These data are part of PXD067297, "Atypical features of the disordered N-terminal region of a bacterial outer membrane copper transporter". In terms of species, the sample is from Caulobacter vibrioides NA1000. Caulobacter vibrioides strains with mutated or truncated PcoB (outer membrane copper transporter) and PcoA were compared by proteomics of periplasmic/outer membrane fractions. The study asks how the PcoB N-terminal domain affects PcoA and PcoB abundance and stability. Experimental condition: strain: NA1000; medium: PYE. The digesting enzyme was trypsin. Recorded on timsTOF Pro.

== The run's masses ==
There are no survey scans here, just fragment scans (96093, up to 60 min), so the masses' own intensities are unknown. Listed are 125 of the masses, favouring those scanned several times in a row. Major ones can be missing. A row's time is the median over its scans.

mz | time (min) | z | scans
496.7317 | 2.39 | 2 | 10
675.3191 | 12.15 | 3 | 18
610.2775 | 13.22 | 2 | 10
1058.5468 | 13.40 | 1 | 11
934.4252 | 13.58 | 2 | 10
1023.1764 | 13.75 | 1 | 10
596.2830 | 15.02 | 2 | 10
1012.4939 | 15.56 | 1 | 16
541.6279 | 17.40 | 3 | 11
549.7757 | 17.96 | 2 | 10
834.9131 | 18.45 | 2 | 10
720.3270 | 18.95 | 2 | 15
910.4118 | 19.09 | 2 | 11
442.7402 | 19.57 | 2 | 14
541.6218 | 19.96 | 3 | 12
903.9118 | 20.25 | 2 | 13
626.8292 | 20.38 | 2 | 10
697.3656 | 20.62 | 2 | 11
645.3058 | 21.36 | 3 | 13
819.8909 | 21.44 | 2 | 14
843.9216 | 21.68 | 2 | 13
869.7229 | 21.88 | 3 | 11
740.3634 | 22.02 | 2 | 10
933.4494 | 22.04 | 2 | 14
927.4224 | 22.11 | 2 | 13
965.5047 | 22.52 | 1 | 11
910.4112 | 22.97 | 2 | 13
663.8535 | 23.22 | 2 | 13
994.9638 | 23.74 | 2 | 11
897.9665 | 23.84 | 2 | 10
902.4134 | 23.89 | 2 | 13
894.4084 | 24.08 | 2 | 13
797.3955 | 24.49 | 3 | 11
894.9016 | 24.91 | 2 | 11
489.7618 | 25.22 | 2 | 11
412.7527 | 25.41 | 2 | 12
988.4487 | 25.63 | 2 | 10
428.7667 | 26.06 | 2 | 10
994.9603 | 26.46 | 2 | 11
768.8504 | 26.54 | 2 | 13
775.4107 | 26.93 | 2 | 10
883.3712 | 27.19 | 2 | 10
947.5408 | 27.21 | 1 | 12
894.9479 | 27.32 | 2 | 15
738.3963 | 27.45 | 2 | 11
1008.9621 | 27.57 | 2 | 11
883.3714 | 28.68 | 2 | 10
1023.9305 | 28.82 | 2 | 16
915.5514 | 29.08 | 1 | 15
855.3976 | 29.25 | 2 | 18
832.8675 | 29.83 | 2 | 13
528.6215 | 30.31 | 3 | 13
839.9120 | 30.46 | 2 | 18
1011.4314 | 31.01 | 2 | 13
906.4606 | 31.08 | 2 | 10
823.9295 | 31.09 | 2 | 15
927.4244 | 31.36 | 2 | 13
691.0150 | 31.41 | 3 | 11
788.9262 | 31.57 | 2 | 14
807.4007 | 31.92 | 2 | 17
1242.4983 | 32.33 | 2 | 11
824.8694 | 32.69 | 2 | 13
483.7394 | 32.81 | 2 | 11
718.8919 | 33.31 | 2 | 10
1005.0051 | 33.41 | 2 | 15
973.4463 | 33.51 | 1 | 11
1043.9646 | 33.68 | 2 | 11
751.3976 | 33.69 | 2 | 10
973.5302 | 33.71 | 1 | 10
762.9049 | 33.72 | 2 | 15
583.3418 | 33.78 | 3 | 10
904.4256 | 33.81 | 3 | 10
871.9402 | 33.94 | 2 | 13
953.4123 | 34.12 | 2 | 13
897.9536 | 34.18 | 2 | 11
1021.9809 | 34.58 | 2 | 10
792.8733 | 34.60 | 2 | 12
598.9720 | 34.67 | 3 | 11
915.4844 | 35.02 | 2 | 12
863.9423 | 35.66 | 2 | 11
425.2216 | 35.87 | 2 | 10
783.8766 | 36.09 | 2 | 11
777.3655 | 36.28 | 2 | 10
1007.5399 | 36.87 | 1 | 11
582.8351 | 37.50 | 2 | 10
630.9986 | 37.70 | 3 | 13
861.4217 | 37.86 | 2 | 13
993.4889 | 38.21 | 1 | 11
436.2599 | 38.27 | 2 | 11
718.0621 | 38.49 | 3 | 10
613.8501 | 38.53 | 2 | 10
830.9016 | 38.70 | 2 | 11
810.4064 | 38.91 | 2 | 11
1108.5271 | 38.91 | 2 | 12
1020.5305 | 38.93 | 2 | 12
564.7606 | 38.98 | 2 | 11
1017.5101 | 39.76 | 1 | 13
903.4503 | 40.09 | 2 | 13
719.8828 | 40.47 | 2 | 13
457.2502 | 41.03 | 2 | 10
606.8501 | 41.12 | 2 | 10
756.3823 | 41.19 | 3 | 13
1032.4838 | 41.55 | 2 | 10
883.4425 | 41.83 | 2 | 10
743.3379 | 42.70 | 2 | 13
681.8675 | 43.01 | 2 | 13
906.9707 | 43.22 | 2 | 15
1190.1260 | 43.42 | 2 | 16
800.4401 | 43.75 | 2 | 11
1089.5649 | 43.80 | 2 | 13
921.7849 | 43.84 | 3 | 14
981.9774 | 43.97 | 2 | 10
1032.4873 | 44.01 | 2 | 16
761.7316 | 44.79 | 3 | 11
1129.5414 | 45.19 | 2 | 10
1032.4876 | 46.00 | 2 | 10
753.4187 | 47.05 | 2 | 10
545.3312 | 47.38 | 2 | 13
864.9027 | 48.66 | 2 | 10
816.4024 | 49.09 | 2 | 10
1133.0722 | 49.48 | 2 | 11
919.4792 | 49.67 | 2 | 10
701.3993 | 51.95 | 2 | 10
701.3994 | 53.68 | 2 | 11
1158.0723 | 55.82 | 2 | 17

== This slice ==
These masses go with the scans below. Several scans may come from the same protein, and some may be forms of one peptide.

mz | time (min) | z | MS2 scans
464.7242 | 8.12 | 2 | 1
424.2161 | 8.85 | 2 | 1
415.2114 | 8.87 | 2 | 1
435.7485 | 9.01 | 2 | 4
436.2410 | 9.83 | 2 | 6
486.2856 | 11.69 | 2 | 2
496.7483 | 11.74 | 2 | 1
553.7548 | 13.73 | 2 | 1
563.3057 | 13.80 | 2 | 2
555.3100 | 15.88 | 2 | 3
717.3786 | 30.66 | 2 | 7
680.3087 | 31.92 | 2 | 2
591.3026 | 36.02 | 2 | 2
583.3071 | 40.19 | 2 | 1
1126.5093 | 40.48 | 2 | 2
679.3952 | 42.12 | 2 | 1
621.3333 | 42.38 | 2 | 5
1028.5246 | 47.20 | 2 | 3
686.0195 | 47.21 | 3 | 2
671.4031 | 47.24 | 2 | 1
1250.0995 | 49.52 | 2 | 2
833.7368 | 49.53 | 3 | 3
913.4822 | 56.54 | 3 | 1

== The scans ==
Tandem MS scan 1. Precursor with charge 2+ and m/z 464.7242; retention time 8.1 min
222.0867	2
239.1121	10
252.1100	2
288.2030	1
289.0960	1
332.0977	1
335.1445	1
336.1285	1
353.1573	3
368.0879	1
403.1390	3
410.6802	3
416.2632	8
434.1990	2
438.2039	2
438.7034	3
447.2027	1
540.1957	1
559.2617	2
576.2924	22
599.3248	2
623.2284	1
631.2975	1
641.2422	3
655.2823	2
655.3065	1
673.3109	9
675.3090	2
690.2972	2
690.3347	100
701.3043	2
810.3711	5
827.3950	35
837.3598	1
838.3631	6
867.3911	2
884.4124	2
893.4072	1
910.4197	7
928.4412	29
Peak annotations:
y6	690.3347
y7	827.3950
p	928.4412
y5	576.2924
b2	239.1121
y6-NH3	673.3109
y4	416.2632
y7-NH3	810.3711
b6	641.2422
int(NC(+57.02)GA)	403.1390
b3	353.1573
int(HN)	252.1100
y5-NH3	559.2617
y2	288.2030
int(C(+57.02)GA)	289.0960
b3-NH3	336.1285
b3-H2O	335.1445
Best candidate: THNC(+57.02)GALR
Estimated confidence: confident
Could also be: none
From: Aspartate--tRNA(Asp/Asn) ligase (aspS, Q9A734)

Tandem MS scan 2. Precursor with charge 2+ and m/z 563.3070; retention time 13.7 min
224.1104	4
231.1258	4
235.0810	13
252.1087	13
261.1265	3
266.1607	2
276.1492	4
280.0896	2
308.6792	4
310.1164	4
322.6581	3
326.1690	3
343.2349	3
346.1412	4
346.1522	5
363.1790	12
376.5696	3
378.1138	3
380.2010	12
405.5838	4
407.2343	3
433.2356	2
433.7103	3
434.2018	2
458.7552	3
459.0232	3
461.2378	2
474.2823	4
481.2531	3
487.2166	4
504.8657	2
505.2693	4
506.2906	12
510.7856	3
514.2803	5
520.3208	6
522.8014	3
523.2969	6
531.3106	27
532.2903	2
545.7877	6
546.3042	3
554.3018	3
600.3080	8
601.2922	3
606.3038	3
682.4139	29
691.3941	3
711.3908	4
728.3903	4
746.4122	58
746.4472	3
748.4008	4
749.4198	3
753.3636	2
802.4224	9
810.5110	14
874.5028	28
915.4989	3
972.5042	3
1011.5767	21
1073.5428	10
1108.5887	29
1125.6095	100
Peak annotations:
p	1125.6095
y6	746.4122
y6-CH4SO	682.4139
y7	874.5028
p-CH4SO^2	531.3106
y8	1011.5767
y7-CH4SO	810.5110
b2	252.1087
b2-NH3	235.0810
b3	380.2010
b3-NH3	363.1790
y8^2	506.2906
b7-CH4SO	802.4224
int(PEIM(+15.99)L)	600.3080
y4	520.3208
y6-H2O	728.3903
a2	224.1104
b7^2	433.7103
b5	606.3038
y3-CH4SO	343.2349
y3	407.2343
b8-H2O^2	481.2531
p-H2O^2	554.3018
Best candidate: NHKPEIM(+15.99)LK
Estimated confidence: confident
Could also be: none
From: Aspartate--tRNA(Asp/Asn) ligase (aspS, Q9A734)

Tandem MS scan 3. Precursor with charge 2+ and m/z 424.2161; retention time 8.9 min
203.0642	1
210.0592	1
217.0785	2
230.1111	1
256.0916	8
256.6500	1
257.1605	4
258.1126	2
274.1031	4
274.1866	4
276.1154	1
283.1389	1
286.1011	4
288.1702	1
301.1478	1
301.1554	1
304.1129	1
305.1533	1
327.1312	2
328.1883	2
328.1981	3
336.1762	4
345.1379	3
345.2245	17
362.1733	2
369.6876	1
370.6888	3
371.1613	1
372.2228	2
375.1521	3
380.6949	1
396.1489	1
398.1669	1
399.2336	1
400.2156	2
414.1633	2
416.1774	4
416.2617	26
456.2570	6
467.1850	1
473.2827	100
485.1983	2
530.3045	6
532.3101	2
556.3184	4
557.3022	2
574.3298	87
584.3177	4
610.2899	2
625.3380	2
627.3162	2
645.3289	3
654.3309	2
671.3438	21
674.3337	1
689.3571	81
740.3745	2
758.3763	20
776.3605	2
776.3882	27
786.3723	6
Peak annotations:
y5	473.2827
y6	574.3298
y7	689.3571
y8	776.3882
y4	416.2617
y7-H2O	671.3438
y8-H2O	758.3763
y3	345.2245
b3-H2O	256.0916
y5-NH3	456.2570
y6-H2O	556.3184
y2-NH3	257.1605
y2	274.1866
y7-H2O^2	336.1762
b3	274.1031
int(SDT-H2O)	286.1011
y3-NH3	328.1981
b4	375.1521
int(DTGA)	345.1379
b6-H2O	485.1983
b5-H2O	414.1633
y6-NH3	557.3022
int(TGA)	230.1111
int(SDT)	304.1129
int(SD)	203.0642
y4-NH3	399.2336
int(TGAA)	301.1478
Best candidate: ASDTGAAVR
Estimated confidence: confident
Could also be: none
From: Aspartate--tRNA(Asp/Asn) ligase (aspS, Q9A734)

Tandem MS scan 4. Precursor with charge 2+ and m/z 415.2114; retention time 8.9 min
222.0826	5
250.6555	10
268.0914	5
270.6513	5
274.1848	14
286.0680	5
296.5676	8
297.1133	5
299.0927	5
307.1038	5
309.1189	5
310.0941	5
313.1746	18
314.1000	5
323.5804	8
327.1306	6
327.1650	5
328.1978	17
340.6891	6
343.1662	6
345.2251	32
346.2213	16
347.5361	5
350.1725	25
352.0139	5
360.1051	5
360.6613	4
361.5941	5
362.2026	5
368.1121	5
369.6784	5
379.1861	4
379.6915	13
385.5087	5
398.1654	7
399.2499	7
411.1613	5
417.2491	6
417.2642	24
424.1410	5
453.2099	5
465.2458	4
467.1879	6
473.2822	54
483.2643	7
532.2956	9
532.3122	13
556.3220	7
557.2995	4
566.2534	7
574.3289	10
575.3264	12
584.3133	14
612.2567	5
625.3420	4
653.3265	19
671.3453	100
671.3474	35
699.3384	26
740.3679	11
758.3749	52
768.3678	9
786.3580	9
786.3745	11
Against scan 3, the neutral mass is about 18.01 Da lighter. The peaks in common include that scan's y2, y3, y5 and y6. Moved by the same mass: that scan's y7 to 671.3474, y8 to 758.3749.
Peak annotations:
y5	473.2822
y8	758.3749
y7	671.3474
y3	345.2251
y7-H2O	653.3265
y3-NH3	328.1978
y2	274.1848
y8^2	379.6915
y8-H2O	740.3679
y6	574.3289
y6-H2O	556.3220
b6-H2O	467.1879
int(D(-18.01)TGA)	327.1306
y6-NH3	557.2995
Best candidate: ASD(-18.01)TGAAVR
Estimated confidence: leaning
Could also be: ASDT(-18.01)GAAVR - doubtful
Positional isomers that this scan does not fully resolve.
From: Aspartate--tRNA(Asp/Asn) ligase (aspS, Q9A734)

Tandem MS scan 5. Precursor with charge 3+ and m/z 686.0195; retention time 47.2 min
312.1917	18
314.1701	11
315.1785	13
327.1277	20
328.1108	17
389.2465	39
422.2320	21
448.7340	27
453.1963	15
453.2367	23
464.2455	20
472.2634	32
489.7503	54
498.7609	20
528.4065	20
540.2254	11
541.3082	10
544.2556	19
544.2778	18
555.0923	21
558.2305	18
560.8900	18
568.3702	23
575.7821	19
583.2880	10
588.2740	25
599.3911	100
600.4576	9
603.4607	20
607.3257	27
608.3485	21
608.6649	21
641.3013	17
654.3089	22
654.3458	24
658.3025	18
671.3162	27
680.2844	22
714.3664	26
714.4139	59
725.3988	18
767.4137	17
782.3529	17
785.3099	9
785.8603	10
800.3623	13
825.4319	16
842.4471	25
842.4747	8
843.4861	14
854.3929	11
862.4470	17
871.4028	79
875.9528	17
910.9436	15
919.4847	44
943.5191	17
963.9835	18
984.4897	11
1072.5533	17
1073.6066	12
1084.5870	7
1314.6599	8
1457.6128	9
Peak annotations:
y5	599.3911
b9	871.4028
y6	714.4139
y17^2	919.4847
y3	389.2465
y8^2	472.2634
b7	671.3162
int(PLT)	312.1917
b6	558.2305
y16-NH3^2	862.4470
y8	943.5191
y9	1072.5533
b8-H2O	782.3529
y7-NH3	825.4319
b8	800.3623
b6-H2O	540.2254
int(LEA)	314.1701
b10	984.4897
y7	842.4747
Best candidate: SMPQGGLEALETQDPLTIR
Estimated confidence: confident
Could also be: none
From: Aspartate--tRNA(Asp/Asn) ligase (aspS, Q9A734)

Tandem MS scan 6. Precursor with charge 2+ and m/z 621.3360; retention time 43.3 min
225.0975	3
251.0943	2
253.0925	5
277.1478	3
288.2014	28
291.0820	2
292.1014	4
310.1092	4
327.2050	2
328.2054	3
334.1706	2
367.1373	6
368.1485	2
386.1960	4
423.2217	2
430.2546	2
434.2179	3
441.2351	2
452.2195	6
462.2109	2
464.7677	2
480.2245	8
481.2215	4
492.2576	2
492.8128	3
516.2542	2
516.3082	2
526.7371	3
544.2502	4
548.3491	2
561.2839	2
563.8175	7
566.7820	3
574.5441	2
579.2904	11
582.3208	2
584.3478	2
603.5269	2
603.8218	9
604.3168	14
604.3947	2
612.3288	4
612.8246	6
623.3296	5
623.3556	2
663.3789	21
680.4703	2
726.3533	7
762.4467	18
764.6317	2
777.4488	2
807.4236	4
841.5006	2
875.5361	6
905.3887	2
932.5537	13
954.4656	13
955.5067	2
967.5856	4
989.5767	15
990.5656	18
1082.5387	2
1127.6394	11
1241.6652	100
Peak annotations:
p	1241.6652
y2	288.2014
y5	663.3789
y6	762.4467
y9	989.5767
y8	932.5537
b9	954.4656
b6	579.2904
b5	480.2245
y10^2	563.8175
b7	726.3533
p-NH3^2	612.8246
b4	367.1373
y7	875.5361
b2	253.0925
b3	310.1092
p-H2O^2	612.3288
b3-H2O	292.1014
y3-NH3	386.1960
a2	225.0975
y4	516.3082
b6-H2O	561.2839
b5-H2O	462.2109
Best candidate: DHGGLVFIDLR
Estimated confidence: confident
Could also be: none
From: Aspartate--tRNA(Asp/Asn) ligase (aspS, Q9A734)

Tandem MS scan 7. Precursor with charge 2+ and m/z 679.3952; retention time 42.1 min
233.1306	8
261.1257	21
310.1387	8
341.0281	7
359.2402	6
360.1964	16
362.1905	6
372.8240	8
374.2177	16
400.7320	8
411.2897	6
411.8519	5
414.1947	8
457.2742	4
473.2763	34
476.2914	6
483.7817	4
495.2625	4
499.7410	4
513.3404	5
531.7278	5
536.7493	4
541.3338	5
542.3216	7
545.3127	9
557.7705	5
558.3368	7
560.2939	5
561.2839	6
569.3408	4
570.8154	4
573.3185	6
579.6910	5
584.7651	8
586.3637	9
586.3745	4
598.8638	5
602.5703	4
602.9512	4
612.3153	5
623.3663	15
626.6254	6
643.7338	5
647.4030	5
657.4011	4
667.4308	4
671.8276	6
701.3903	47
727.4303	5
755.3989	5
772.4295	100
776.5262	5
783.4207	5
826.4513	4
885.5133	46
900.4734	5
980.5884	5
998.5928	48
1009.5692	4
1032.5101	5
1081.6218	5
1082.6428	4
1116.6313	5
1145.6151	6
Peak annotations:
b7	772.4295
y9	998.5928
y6	701.3903
y8	885.5133
b4	473.2763
int(M(+15.99)L)	261.1257
b3	360.1964
b5	586.3637
int(M(+15.99)L-CO)	233.1306
int(ADQV)	414.1947
y3	359.2402
y10^2	573.3185
y10	1145.6151
y9-H2O	980.5884
y7-NH3	755.3989
b8	900.4734
y5-NH3	569.3408
b6	657.4011
Best candidate: IVM(+15.99)LLADQVAIR
Estimated confidence: confident
Could also be: none
From: Aspartate--tRNA(Asp/Asn) ligase (aspS, Q9A734)

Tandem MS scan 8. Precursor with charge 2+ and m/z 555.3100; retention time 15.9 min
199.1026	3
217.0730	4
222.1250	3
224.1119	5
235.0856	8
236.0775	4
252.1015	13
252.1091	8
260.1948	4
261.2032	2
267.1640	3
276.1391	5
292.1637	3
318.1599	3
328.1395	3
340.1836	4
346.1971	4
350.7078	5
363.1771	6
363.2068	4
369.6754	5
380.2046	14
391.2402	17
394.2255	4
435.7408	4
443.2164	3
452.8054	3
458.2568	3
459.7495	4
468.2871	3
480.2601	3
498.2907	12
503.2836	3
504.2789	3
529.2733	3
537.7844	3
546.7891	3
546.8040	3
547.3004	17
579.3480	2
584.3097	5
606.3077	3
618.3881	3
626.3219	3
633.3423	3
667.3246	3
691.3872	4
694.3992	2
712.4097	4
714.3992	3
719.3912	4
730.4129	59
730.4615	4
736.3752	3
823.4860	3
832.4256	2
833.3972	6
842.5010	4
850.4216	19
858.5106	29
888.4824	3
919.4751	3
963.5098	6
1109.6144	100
Against scan 2, this peptide measures about 15.99 Da lighter. The peaks in common include that scan's b2, b3 and b5. Shifted by that mass, divided by the ion's charge: that scan's y3 to 391.2402, y6 to 730.4129, y7 to 858.5106, y8^2 to 498.2907.
Peak annotations:
p	1109.6144
y6	730.4129
y7	858.5106
b7	850.4216
y3	391.2402
b3	380.2046
y8^2	498.2907
b2	252.1091
b2-NH3	235.0856
b3-NH3	363.1771
b8	963.5098
b7-NH3	833.3972
a2	224.1119
int(PEIML)	584.3097
y2	260.1948
b6	719.3912
y6-H2O	712.4097
a6	691.3872
p-NH3^2	546.8040
b5	606.3077
b7-H2O	832.4256
Best candidate: NHKPEIMLK
Estimated confidence: confident
Could also be: none
From: Aspartate--tRNA(Asp/Asn) ligase (aspS, Q9A734)

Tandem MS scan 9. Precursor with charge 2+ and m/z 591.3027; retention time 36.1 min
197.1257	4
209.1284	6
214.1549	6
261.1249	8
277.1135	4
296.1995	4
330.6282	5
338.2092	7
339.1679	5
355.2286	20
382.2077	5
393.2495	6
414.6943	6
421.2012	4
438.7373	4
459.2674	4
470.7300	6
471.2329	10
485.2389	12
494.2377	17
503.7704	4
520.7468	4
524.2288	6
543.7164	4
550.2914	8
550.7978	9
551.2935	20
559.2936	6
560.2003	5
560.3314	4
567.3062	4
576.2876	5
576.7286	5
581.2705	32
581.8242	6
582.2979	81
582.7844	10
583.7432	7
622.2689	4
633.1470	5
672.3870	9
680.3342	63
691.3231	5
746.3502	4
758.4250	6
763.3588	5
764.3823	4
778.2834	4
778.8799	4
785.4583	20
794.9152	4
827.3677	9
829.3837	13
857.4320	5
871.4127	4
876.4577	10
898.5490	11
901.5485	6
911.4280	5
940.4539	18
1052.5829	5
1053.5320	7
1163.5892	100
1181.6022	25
Peak annotations:
p-H2O^2	582.2979
y6	680.3342
y5	581.2705
p	1181.6022
b3	355.2286
y8	940.4539
y4	494.2377
b4-NH3	485.2389
y8-CH4SO	876.4577
p-NH3^2	582.7844
y7	827.3677
int(LM(+15.99))	261.1249
b3-NH3	338.2092
y9	1053.5320
a2	214.1549
y8^2	470.7300
Best candidate: QLLM(+15.99)VSGFDR
Estimated confidence: confident
Could also be: none
From: Aspartate--tRNA(Asp/Asn) ligase (aspS, Q9A734)

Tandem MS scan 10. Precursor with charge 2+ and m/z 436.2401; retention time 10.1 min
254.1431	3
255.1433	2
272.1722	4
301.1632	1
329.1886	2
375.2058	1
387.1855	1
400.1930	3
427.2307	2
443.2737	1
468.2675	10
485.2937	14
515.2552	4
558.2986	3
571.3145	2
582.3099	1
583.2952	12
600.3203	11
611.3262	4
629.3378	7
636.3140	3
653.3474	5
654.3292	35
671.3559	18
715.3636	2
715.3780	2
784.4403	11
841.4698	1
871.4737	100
Peak annotations:
p	871.4737
y6-NH3	654.3292
y6	671.3559
y4	485.2937
y5-NH3	583.2952
y7	784.4403
y4-NH3	468.2675
y2	272.1722
int(AN(+0.98)GR)	400.1930
p-H2O^2	427.2307
y2-NH3	255.1433
b4	387.1855
Best candidate: SLAN(+0.98)GRPR
Estimated confidence: confident
Could also be: none
From: Large ribosomal subunit protein uL18 (rplR, B8H4F0)

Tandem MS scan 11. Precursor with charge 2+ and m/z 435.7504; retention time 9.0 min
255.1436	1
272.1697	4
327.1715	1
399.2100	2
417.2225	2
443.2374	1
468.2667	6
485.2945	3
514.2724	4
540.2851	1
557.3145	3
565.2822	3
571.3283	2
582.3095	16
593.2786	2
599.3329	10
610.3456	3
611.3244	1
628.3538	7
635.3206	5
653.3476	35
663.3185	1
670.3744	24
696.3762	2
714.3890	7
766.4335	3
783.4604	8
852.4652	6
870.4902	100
Against scan 10, this peptide measures about 0.98 Da lighter. The peaks in common include scan 10's y2 and y4. Shifted by that mass: that scan's y6 to 670.3744, y7 to 783.4604.
Peak annotations:
p	870.4902
y6-NH3	653.3476
y6	670.3744
b6-NH3	582.3095
b6	599.3329
y7	783.4604
y4-NH3	468.2667
y2	272.1697
y4	485.2945
y7-NH3	766.4335
b7	696.3762
int(ANGR)	399.2100
a6	571.3283
y2-NH3	255.1436
y6-NH3^2	327.1715
Best candidate: SLANGRPR
Estimated confidence: confident
Could also be: none
From: Large ribosomal subunit protein uL18 (rplR, B8H4F0)

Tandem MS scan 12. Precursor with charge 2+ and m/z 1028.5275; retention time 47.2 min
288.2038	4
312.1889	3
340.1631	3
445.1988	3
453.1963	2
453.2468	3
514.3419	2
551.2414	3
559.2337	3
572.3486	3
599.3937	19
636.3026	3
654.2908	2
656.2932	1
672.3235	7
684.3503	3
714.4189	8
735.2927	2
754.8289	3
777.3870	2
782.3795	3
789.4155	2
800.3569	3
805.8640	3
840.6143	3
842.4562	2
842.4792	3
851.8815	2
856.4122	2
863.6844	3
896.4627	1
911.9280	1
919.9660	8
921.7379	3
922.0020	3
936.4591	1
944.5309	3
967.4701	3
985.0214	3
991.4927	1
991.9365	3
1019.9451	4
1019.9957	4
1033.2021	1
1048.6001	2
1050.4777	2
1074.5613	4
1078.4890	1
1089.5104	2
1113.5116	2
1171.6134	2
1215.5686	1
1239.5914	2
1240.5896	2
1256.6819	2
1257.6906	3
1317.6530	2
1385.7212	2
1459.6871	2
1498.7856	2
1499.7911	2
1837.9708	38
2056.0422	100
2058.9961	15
Same neutral mass as scan 5, in a different charge state and at about the same time. Shared peaks include that scan's b8, y5, y6 and y7.
Peak annotations:
p	2056.0422
y17	1837.9708
y5	599.3937
y6	714.4189
y2	288.2038
p-NH3^2	1019.9957
b8	800.3569
y7	842.4792
y18^2	985.0214
y11 iso1	1257.6906
y12-H2O^2	684.3503
int(PQGG)	340.1631
int(PQGGL)	453.2468
b10-NH3	967.4701
y12	1385.7212
y13 iso1	1499.7911
y11	1256.6819
b7-NH3	654.2908
y13	1498.7856
b11	1113.5116
Best candidate: SMPQGGLEALETQDPLTIR
Estimated confidence: confident
Could also be: none
From: Aspartate--tRNA(Asp/Asn) ligase (aspS, Q9A734)

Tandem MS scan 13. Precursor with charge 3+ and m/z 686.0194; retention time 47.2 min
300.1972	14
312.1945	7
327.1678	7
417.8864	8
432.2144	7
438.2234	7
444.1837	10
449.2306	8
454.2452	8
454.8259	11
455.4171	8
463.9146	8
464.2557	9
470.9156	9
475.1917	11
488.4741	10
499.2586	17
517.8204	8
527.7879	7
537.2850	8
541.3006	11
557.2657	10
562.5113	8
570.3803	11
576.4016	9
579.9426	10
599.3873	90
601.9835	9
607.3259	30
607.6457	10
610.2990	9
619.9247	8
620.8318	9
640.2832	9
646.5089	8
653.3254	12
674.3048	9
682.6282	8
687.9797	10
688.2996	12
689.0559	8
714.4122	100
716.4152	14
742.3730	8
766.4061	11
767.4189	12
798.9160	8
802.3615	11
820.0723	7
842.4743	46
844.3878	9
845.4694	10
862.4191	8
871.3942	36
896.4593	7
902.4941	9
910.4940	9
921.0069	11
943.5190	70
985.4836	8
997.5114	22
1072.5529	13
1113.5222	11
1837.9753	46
The same precursor as scan 5 and at about the same time. Recurring here: that scan's b9, y5, y6, y7, y8 and y9.
Peak annotations:
y6	714.4122
y5	599.3873
y8	943.5190
y7	842.4743
y17	1837.9753
b9	871.3942
y5^2	300.1972
y9	1072.5529
b11	1113.5222
b4	444.1837
Best candidate: SMPQGGLEALETQDPLTIR
Estimated confidence: fairly confident
Could also be: none
From: Aspartate--tRNA(Asp/Asn) ligase (aspS, Q9A734)

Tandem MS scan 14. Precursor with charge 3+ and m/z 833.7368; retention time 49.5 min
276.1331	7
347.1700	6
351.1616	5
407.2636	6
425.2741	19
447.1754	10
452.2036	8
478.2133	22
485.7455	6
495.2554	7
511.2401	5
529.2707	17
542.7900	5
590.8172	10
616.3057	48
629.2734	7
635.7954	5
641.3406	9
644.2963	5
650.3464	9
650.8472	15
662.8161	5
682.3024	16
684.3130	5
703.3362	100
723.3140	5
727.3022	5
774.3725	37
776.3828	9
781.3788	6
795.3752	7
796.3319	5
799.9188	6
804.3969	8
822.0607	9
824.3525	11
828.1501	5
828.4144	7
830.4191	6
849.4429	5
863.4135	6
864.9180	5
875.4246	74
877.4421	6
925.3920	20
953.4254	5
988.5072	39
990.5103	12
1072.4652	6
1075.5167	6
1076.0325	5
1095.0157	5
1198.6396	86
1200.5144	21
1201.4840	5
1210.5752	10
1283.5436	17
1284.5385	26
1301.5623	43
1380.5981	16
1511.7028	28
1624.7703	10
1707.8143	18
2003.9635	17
Peak annotations:
y7	703.3362
y12	1198.6396
y9	875.4246
y6	616.3057
b11	1301.5623
y10	988.5072
y8	774.3725
b13	1511.7028
b11-NH3	1284.5385
b4	478.2133
b10	1200.5144
b8	925.3920
int(TPIL)	425.2741
b15-H2O	1707.8143
y5	529.2707
y19-H2O	2003.9635
b11-H2O	1283.5436
b12-H2O	1380.5981
b6	682.3024
b14	1624.7703
y12-H2O^2	590.8172
y13-H2O^2	641.3406
y13^2	650.3464
int(FQ)	276.1331
b9	1072.4652
int(FAQ)	347.1700
y10-H2O^2	485.7455
y20^2	1075.5167
b7	796.3319
y11-NH3^2	542.7900
Best candidate: MFAQGFNEFQTPILTASSPEGAR
Estimated confidence: confident
Could also be: none
From: Aspartate--tRNA(Asp/Asn) ligase (aspS, Q9A734)

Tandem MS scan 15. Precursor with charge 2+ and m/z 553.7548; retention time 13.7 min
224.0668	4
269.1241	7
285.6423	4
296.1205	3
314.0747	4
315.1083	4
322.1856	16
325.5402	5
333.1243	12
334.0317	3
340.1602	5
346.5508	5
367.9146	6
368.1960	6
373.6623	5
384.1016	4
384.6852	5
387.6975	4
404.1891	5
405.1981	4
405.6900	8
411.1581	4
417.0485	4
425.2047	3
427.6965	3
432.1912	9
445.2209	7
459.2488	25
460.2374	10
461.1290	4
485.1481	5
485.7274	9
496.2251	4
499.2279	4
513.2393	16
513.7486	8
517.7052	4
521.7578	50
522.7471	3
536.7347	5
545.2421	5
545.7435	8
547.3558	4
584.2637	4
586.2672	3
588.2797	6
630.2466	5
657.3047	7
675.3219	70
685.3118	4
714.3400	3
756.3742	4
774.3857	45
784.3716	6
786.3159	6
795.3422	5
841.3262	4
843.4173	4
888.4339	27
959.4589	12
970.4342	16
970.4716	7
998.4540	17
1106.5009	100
Peak annotations:
p	1106.5009
y5	675.3219
p-CH4SO^2	521.7578
y6	774.3857
y7	888.4339
y3	459.2488
y2	322.1856
y8	959.4589
b3	333.1243
b4	432.1912
y5-H2O	657.3047
b3-CH4SO	269.1241
y4	588.2797
p-NH3^2	545.2421
b6-H2O	630.2466
b3-H2O	315.1083
y4-H2O^2	285.6423
y6-H2O	756.3742
y6^2	387.6975
b6-CH4SO	584.2637
Best candidate: M(+15.99)ANVSEHFR
Estimated confidence: confident
Could also be: none
From: Aspartate--tRNA(Asp/Asn) ligase (aspS, Q9A734)

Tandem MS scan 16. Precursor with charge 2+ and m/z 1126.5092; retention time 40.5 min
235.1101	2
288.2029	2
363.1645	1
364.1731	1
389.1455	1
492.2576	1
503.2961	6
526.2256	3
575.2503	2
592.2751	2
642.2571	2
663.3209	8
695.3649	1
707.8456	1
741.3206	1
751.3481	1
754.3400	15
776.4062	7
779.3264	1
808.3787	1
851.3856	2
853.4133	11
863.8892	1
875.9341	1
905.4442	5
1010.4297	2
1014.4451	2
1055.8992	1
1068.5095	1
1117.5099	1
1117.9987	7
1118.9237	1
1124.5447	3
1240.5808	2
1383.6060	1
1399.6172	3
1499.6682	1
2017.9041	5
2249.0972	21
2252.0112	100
Peak annotations:
p	2252.0112
b6	754.3400
b7	853.4133
y6	663.3209
p-NH3^2	1117.9987
y7	776.4062
y5	503.2961
y17	2017.9041
y8	905.4442
b4	526.2256
y12	1399.6172
y2	288.2029
b2	235.1101
y9	1068.5095
y15^2	863.8892
b3	363.1645
y13-NH3^2	741.3206
p-H2O^2	1117.5099
Best candidate: AYQYDIVC(+57.02)NGYELC(+57.02)SGAIR
Estimated confidence: confident
Could also be: none
From: Aspartate--tRNA(Asp/Asn) ligase (aspS, Q9A734)

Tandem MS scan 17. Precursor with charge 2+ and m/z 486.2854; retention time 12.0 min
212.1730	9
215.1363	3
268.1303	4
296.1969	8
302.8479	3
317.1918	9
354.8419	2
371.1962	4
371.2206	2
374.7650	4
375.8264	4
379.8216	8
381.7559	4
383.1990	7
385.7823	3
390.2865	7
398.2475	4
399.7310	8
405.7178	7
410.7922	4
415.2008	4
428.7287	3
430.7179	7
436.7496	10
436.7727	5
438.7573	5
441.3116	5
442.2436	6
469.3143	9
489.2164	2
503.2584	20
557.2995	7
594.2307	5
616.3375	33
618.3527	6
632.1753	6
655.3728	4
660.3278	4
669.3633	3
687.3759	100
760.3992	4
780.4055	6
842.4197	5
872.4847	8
Peak annotations:
y7	687.3759
y6	616.3375
y5	503.2584
y8^2	436.7496
b4	469.3143
y3	317.1918
y8	872.4847
b6	655.3728
y7-H2O	669.3633
Best candidate: VK(+57.02)ALADAAR
Estimated confidence: fairly confident
Could also be: none
From: Large ribosomal subunit protein uL18 (rplR, B8H4F0)

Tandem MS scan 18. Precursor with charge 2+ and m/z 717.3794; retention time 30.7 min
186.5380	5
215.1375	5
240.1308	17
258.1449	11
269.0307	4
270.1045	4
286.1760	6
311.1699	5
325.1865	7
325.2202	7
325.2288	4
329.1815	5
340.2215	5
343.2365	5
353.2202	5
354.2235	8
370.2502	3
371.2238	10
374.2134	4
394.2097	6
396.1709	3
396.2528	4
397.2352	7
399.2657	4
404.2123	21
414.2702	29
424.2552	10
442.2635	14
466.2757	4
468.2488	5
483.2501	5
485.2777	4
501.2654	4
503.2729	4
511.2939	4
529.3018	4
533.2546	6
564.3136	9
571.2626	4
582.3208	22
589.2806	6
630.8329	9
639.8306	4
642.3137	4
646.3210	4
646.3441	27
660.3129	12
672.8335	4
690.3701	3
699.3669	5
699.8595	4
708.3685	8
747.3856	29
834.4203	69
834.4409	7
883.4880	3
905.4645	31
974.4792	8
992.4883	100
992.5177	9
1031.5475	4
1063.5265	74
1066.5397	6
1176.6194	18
Peak annotations:
y10	992.4883
y11	1063.5265
y8	834.4203
y9	905.4645
y7	747.3856
a5	414.2702
y6	646.3441
b7-H2O	582.3208
y4	404.2123
y12	1176.6194
b3-H2O	240.1308
b5	442.2635
b3	258.1449
b4	371.2238
b5-H2O	424.2552
y10-H2O	974.4792
p-H2O^2	708.3685
y5	533.2546
int(TLA)	286.1760
b4-H2O	353.2202
int(TL)	215.1375
a4	343.2365
b6-H2O	511.2939
b6	529.3018
b10-H2O	883.4880
Best candidate: GVTLASASTLEAEGK
Estimated confidence: confident
Could also be: none
From: Large ribosomal subunit protein uL18 (rplR, B8H4F0)

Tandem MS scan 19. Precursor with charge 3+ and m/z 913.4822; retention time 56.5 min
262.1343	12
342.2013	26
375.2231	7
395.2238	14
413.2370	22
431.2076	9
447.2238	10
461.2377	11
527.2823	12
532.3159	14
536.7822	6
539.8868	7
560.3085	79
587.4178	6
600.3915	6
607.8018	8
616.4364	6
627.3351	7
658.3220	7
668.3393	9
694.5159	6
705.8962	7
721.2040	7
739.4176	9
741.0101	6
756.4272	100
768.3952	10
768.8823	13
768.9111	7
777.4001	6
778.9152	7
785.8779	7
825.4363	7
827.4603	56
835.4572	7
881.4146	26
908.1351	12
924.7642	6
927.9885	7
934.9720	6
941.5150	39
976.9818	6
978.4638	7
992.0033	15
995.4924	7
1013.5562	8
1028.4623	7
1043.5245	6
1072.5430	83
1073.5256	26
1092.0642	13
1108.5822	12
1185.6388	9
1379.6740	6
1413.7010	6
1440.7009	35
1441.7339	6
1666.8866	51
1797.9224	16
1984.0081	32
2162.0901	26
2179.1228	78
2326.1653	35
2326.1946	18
Peak annotations:
y7	756.4272
y10	1072.5430
b5	560.3085
y20	2179.1228
y8	827.4603
b15	1666.8866
y9	941.5150
b13	1440.7009
y20-NH3	2162.0901
b3	342.2013
b4	413.2370
y21	2326.1946
b16	1797.9224
b4-H2O	395.2238
a5	532.3159
y11	1185.6388
y3	375.2231
y17^2	927.9885
y10^2	536.7822
Best candidate: EVIAFPLNQQGQDLLMNAPANVLDK
Estimated confidence: fairly confident
Could also be: none
From: Aspartate--tRNA(Asp/Asn) ligase (aspS, Q9A734)

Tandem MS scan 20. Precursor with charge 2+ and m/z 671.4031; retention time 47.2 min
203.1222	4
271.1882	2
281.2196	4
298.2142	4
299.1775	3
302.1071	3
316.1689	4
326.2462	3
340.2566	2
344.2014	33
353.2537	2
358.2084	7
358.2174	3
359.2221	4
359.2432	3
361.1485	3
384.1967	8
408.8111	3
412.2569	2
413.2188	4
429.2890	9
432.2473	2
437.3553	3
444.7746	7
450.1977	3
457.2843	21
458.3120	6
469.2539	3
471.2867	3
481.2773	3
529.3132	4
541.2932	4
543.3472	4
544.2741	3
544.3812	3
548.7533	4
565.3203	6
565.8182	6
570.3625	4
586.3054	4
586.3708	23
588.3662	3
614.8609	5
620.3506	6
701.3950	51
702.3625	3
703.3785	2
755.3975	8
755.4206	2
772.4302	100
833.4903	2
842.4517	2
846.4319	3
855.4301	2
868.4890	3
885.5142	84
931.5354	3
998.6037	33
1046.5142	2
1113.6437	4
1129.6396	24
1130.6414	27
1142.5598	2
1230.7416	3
Against scan 7, the neutral mass is about 15.98 Da lighter. The peaks in common include scan 7's y3, y6, y8 and y9. Shifted by that mass, divided by the ion's charge: that scan's b4 to 457.2843, y10 to 1129.6396, y10^2 to 565.3203.
Peak annotations:
y7	772.4302
y8	885.5142
y6	701.3950
y9	998.6037
b3	344.2014
y10 iso1	1130.6414
y10	1129.6396
y5	586.3708
b4	457.2843
a4	429.2890
y7-NH3	755.3975
y10^2	565.3203
y10^2 iso1	565.8182
y4	458.3120
y11^2	614.8609
int(LLA)	298.2142
b5	570.3625
y8-NH3	868.4890
y3	359.2432
int(MLL)	358.2174
int(QVAI)	412.2569
Best candidate: IVMLLADQVAIR
Estimated confidence: confident
Could also be: none
From: Aspartate--tRNA(Asp/Asn) ligase (aspS, Q9A734)

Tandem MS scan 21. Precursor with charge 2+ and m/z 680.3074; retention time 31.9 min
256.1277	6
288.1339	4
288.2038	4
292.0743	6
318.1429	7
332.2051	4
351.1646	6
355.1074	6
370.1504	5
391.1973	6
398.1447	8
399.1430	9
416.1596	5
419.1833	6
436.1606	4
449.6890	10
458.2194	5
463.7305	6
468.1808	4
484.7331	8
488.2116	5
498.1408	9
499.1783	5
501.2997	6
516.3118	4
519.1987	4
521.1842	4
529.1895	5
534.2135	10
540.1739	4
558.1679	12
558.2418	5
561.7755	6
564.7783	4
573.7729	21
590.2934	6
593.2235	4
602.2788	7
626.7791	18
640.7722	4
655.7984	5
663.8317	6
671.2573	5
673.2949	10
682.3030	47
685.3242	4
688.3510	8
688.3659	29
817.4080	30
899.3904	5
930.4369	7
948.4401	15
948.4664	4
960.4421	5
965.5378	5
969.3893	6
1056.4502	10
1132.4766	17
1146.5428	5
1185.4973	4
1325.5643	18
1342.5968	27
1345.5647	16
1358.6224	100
Peak annotations:
y9	1132.4766
y4	558.1679
b9	1056.4502
y7^2	449.6890
b5	590.2934
b3	391.1973
y3	419.1833
y5	671.2573
y9-NH3^2	558.2418
b10	1185.4973
Best candidate: NIYAQVIDDER plus an aluminium ion in place of three protons (+23.958 Da), site not determined
Estimated confidence: tentative
Could also be: none
From: Large ribosomal subunit protein uL18 (rplR, B8H4F0), if the peptide is right

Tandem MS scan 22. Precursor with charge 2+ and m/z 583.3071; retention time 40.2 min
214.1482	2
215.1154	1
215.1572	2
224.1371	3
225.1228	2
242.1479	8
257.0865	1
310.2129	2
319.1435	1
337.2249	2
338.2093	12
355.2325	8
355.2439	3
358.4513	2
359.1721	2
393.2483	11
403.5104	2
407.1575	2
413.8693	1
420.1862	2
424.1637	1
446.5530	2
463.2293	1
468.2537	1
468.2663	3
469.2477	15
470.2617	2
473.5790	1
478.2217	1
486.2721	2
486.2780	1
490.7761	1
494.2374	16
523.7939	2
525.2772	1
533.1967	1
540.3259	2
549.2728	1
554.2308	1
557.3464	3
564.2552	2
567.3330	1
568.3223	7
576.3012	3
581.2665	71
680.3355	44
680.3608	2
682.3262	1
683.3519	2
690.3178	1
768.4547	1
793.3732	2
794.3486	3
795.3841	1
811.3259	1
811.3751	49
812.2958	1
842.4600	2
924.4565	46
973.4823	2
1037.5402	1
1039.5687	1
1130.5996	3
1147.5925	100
Against scan 9, the neutral mass is about 15.99 Da lighter. Shared peaks include scan 9's b3, y4, y5 and y6. Moved by the same mass: that scan's y7 to 811.3751, y8 to 924.4565, y9 to 1037.5402.
Peak annotations:
y5	581.2665
y7	811.3751
y8	924.4565
y6	680.3355
y4	494.2374
b4-NH3	469.2477
b3-NH3	338.2093
b3	355.2325
b2	242.1479
b5-NH3	568.3223
b4-H2O	468.2663
y7-NH3	794.3486
b2-H2O	224.1371
b3-H2O	337.2249
b4	486.2721
b2-NH3	225.1228
b9-H2O	973.4823
y7-H2O	793.3732
int(SGFD)	407.1575
y3-NH3	420.1862
b5-H2O	567.3330
y9	1037.5402
Best candidate: QLLMVSGFDR
Estimated confidence: confident
Could also be: none
From: Aspartate--tRNA(Asp/Asn) ligase (aspS, Q9A734)

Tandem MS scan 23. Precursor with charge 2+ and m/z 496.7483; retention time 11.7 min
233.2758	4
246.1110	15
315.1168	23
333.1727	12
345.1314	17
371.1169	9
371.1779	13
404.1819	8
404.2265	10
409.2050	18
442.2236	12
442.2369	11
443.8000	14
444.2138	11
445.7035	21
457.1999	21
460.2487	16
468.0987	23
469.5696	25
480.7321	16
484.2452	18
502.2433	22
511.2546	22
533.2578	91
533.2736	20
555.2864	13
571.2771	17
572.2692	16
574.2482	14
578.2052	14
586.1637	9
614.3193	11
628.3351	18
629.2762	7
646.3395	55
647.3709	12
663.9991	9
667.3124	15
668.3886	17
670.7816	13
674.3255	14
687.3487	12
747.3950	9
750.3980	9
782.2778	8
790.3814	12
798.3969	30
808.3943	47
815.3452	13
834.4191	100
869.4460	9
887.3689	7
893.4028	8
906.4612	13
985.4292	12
Against scan 18, the neutral mass is about 441.26 Da lighter. The peaks in common include scan 18's y5, y6, y7 and y8.
Peak annotations:
y8	834.4191
y5	533.2578
y6	646.3395
y6-H2O	628.3351
y8-NH3^2	409.2050
b6-H2O	571.2771
b5	460.2487
b3	246.1110
y3	333.1727
b5-H2O	442.2236
y7	747.3950
Best candidate: SASTLEAEGK
Estimated confidence: confident
Could also be: none
From: Large ribosomal subunit protein uL18 (rplR, B8H4F0)

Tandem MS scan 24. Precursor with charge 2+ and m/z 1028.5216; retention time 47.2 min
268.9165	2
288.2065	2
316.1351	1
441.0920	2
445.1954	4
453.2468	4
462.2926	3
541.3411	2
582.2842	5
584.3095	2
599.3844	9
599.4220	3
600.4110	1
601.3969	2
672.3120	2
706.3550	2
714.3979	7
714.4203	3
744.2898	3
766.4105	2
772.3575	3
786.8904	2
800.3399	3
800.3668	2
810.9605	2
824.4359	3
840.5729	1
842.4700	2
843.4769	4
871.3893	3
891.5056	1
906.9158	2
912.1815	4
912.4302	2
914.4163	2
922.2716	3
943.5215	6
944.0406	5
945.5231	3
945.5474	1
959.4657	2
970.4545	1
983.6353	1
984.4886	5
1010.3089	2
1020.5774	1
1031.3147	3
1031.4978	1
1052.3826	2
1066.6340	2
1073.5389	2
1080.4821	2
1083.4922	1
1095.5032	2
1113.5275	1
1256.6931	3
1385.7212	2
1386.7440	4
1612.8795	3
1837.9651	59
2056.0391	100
The same neutral mass as scan 13, at another charge and at about the same time. The peaks in common include that scan's b9, b11, y5, y6, y7, y8 and y17.
Peak annotations:
p	2056.0391
y17	1837.9651
y5	599.3844
y8	943.5215
b10	984.4886
int(PQGGL)	453.2468
y11	1256.6931
b9	871.3893
y6	714.4203
y15	1612.8795
y7	842.4700
b11-H2O	1095.5032
y12	1385.7212
y2	288.2065
b8	800.3668
b3	316.1351
b11	1113.5275
Best candidate: SMPQGGLEALETQDPLTIR
Estimated confidence: confident
Could also be: none
From: Aspartate--tRNA(Asp/Asn) ligase (aspS, Q9A734)

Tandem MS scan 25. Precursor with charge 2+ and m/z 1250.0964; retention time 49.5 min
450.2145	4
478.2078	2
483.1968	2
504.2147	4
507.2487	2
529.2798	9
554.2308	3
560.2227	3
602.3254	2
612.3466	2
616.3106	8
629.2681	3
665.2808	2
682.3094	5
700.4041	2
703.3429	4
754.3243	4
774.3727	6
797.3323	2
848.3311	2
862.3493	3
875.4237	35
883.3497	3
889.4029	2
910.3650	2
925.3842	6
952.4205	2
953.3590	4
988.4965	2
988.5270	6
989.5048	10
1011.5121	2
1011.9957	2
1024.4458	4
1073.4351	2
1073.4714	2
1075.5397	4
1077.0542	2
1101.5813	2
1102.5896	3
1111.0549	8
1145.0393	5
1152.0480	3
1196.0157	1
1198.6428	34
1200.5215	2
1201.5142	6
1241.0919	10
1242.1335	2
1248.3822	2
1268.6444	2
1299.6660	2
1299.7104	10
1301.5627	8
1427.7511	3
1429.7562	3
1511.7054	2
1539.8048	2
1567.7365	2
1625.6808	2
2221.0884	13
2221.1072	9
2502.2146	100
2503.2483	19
The same neutral mass as scan 14, in a different charge state and at about the same time. The peaks in common include scan 14's y5, y6, y7, y8, y9, y10, y12 and y20^2.
Peak annotations:
y9	875.4237
y12	1198.6428
y21	2221.0884
p-H2O^2	1241.0919
y13	1299.7104
y5	529.2798
y21^2	1111.0549
b11	1301.5627
y6	616.3106
b8	925.3842
y8	774.3727
b6	682.3094
y7	703.3429
y20^2	1075.5397
y11 iso1	1102.5896
y14	1427.7511
b6-NH3	665.2808
y19^2	1011.5121
y11	1101.5813
b4	478.2078
b10	1200.5215
y10	988.4965
b13	1511.7054
Best candidate: MFAQGFNEFQTPILTASSPEGAR
Estimated confidence: confident
Could also be: none
From: Aspartate--tRNA(Asp/Asn) ligase (aspS, Q9A734)

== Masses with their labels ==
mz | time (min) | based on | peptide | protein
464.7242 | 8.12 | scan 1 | THNC(+57.02)GALR | aspS
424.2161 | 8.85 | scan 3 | ASDTGAAVR | aspS
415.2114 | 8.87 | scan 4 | ASD(-18.01)TGAAVR (site uncertain) | aspS
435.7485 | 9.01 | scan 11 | SLANGRPR | rplR
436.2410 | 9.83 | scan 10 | SLAN(+0.98)GRPR | rplR
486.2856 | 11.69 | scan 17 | VK(+57.02)ALADAAR | rplR
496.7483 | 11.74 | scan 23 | SASTLEAEGK | rplR
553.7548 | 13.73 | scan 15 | M(+15.99)ANVSEHFR | aspS
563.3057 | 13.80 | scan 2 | NHKPEIM(+15.99)LK | aspS
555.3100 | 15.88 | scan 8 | NHKPEIMLK | aspS
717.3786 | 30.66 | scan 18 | GVTLASASTLEAEGK | rplR
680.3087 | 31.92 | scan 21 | NIYAQVIDDER with an aluminium ion in place of three protons (+23.958 Da) (unlocalised) (only a guess) | rplR, if the peptide is right
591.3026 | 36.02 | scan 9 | QLLM(+15.99)VSGFDR | aspS
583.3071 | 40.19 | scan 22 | QLLMVSGFDR | aspS
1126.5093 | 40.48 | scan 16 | AYQYDIVC(+57.02)NGYELC(+57.02)SGAIR | aspS
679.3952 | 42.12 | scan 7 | IVM(+15.99)LLADQVAIR | aspS
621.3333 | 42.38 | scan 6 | DHGGLVFIDLR | aspS
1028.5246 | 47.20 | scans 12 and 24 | SMPQGGLEALETQDPLTIR | aspS
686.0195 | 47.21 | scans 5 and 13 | SMPQGGLEALETQDPLTIR | aspS
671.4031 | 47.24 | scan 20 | IVMLLADQVAIR | aspS
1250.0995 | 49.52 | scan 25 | MFAQGFNEFQTPILTASSPEGAR | aspS
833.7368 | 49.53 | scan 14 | MFAQGFNEFQTPILTASSPEGAR | aspS
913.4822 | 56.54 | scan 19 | EVIAFPLNQQGQDLLMNAPANVLDK | aspS

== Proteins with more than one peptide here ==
- Scans 1, 2, 3, 4, 5, 6, 7, 8, 9, 12, 13, 14, 15, 16, 19, 20, 22, 24 and 25: 11 peptides of Aspartate--tRNA(Asp/Asn) ligase (aspS, Q9A734). These scans cover residues 6-22, 32-42, 156-178, 203-212, 316-324, 472-518 and 558-594 of its 609 residues.
- Scans 10, 11, 17, 18 and 23: 4 peptides of Large ribosomal subunit protein uL18 (rplR, B8H4F0). These scans cover residues 22-29, 49-63 and 102-110 of its 116 residues. Scan 21 may belong here too.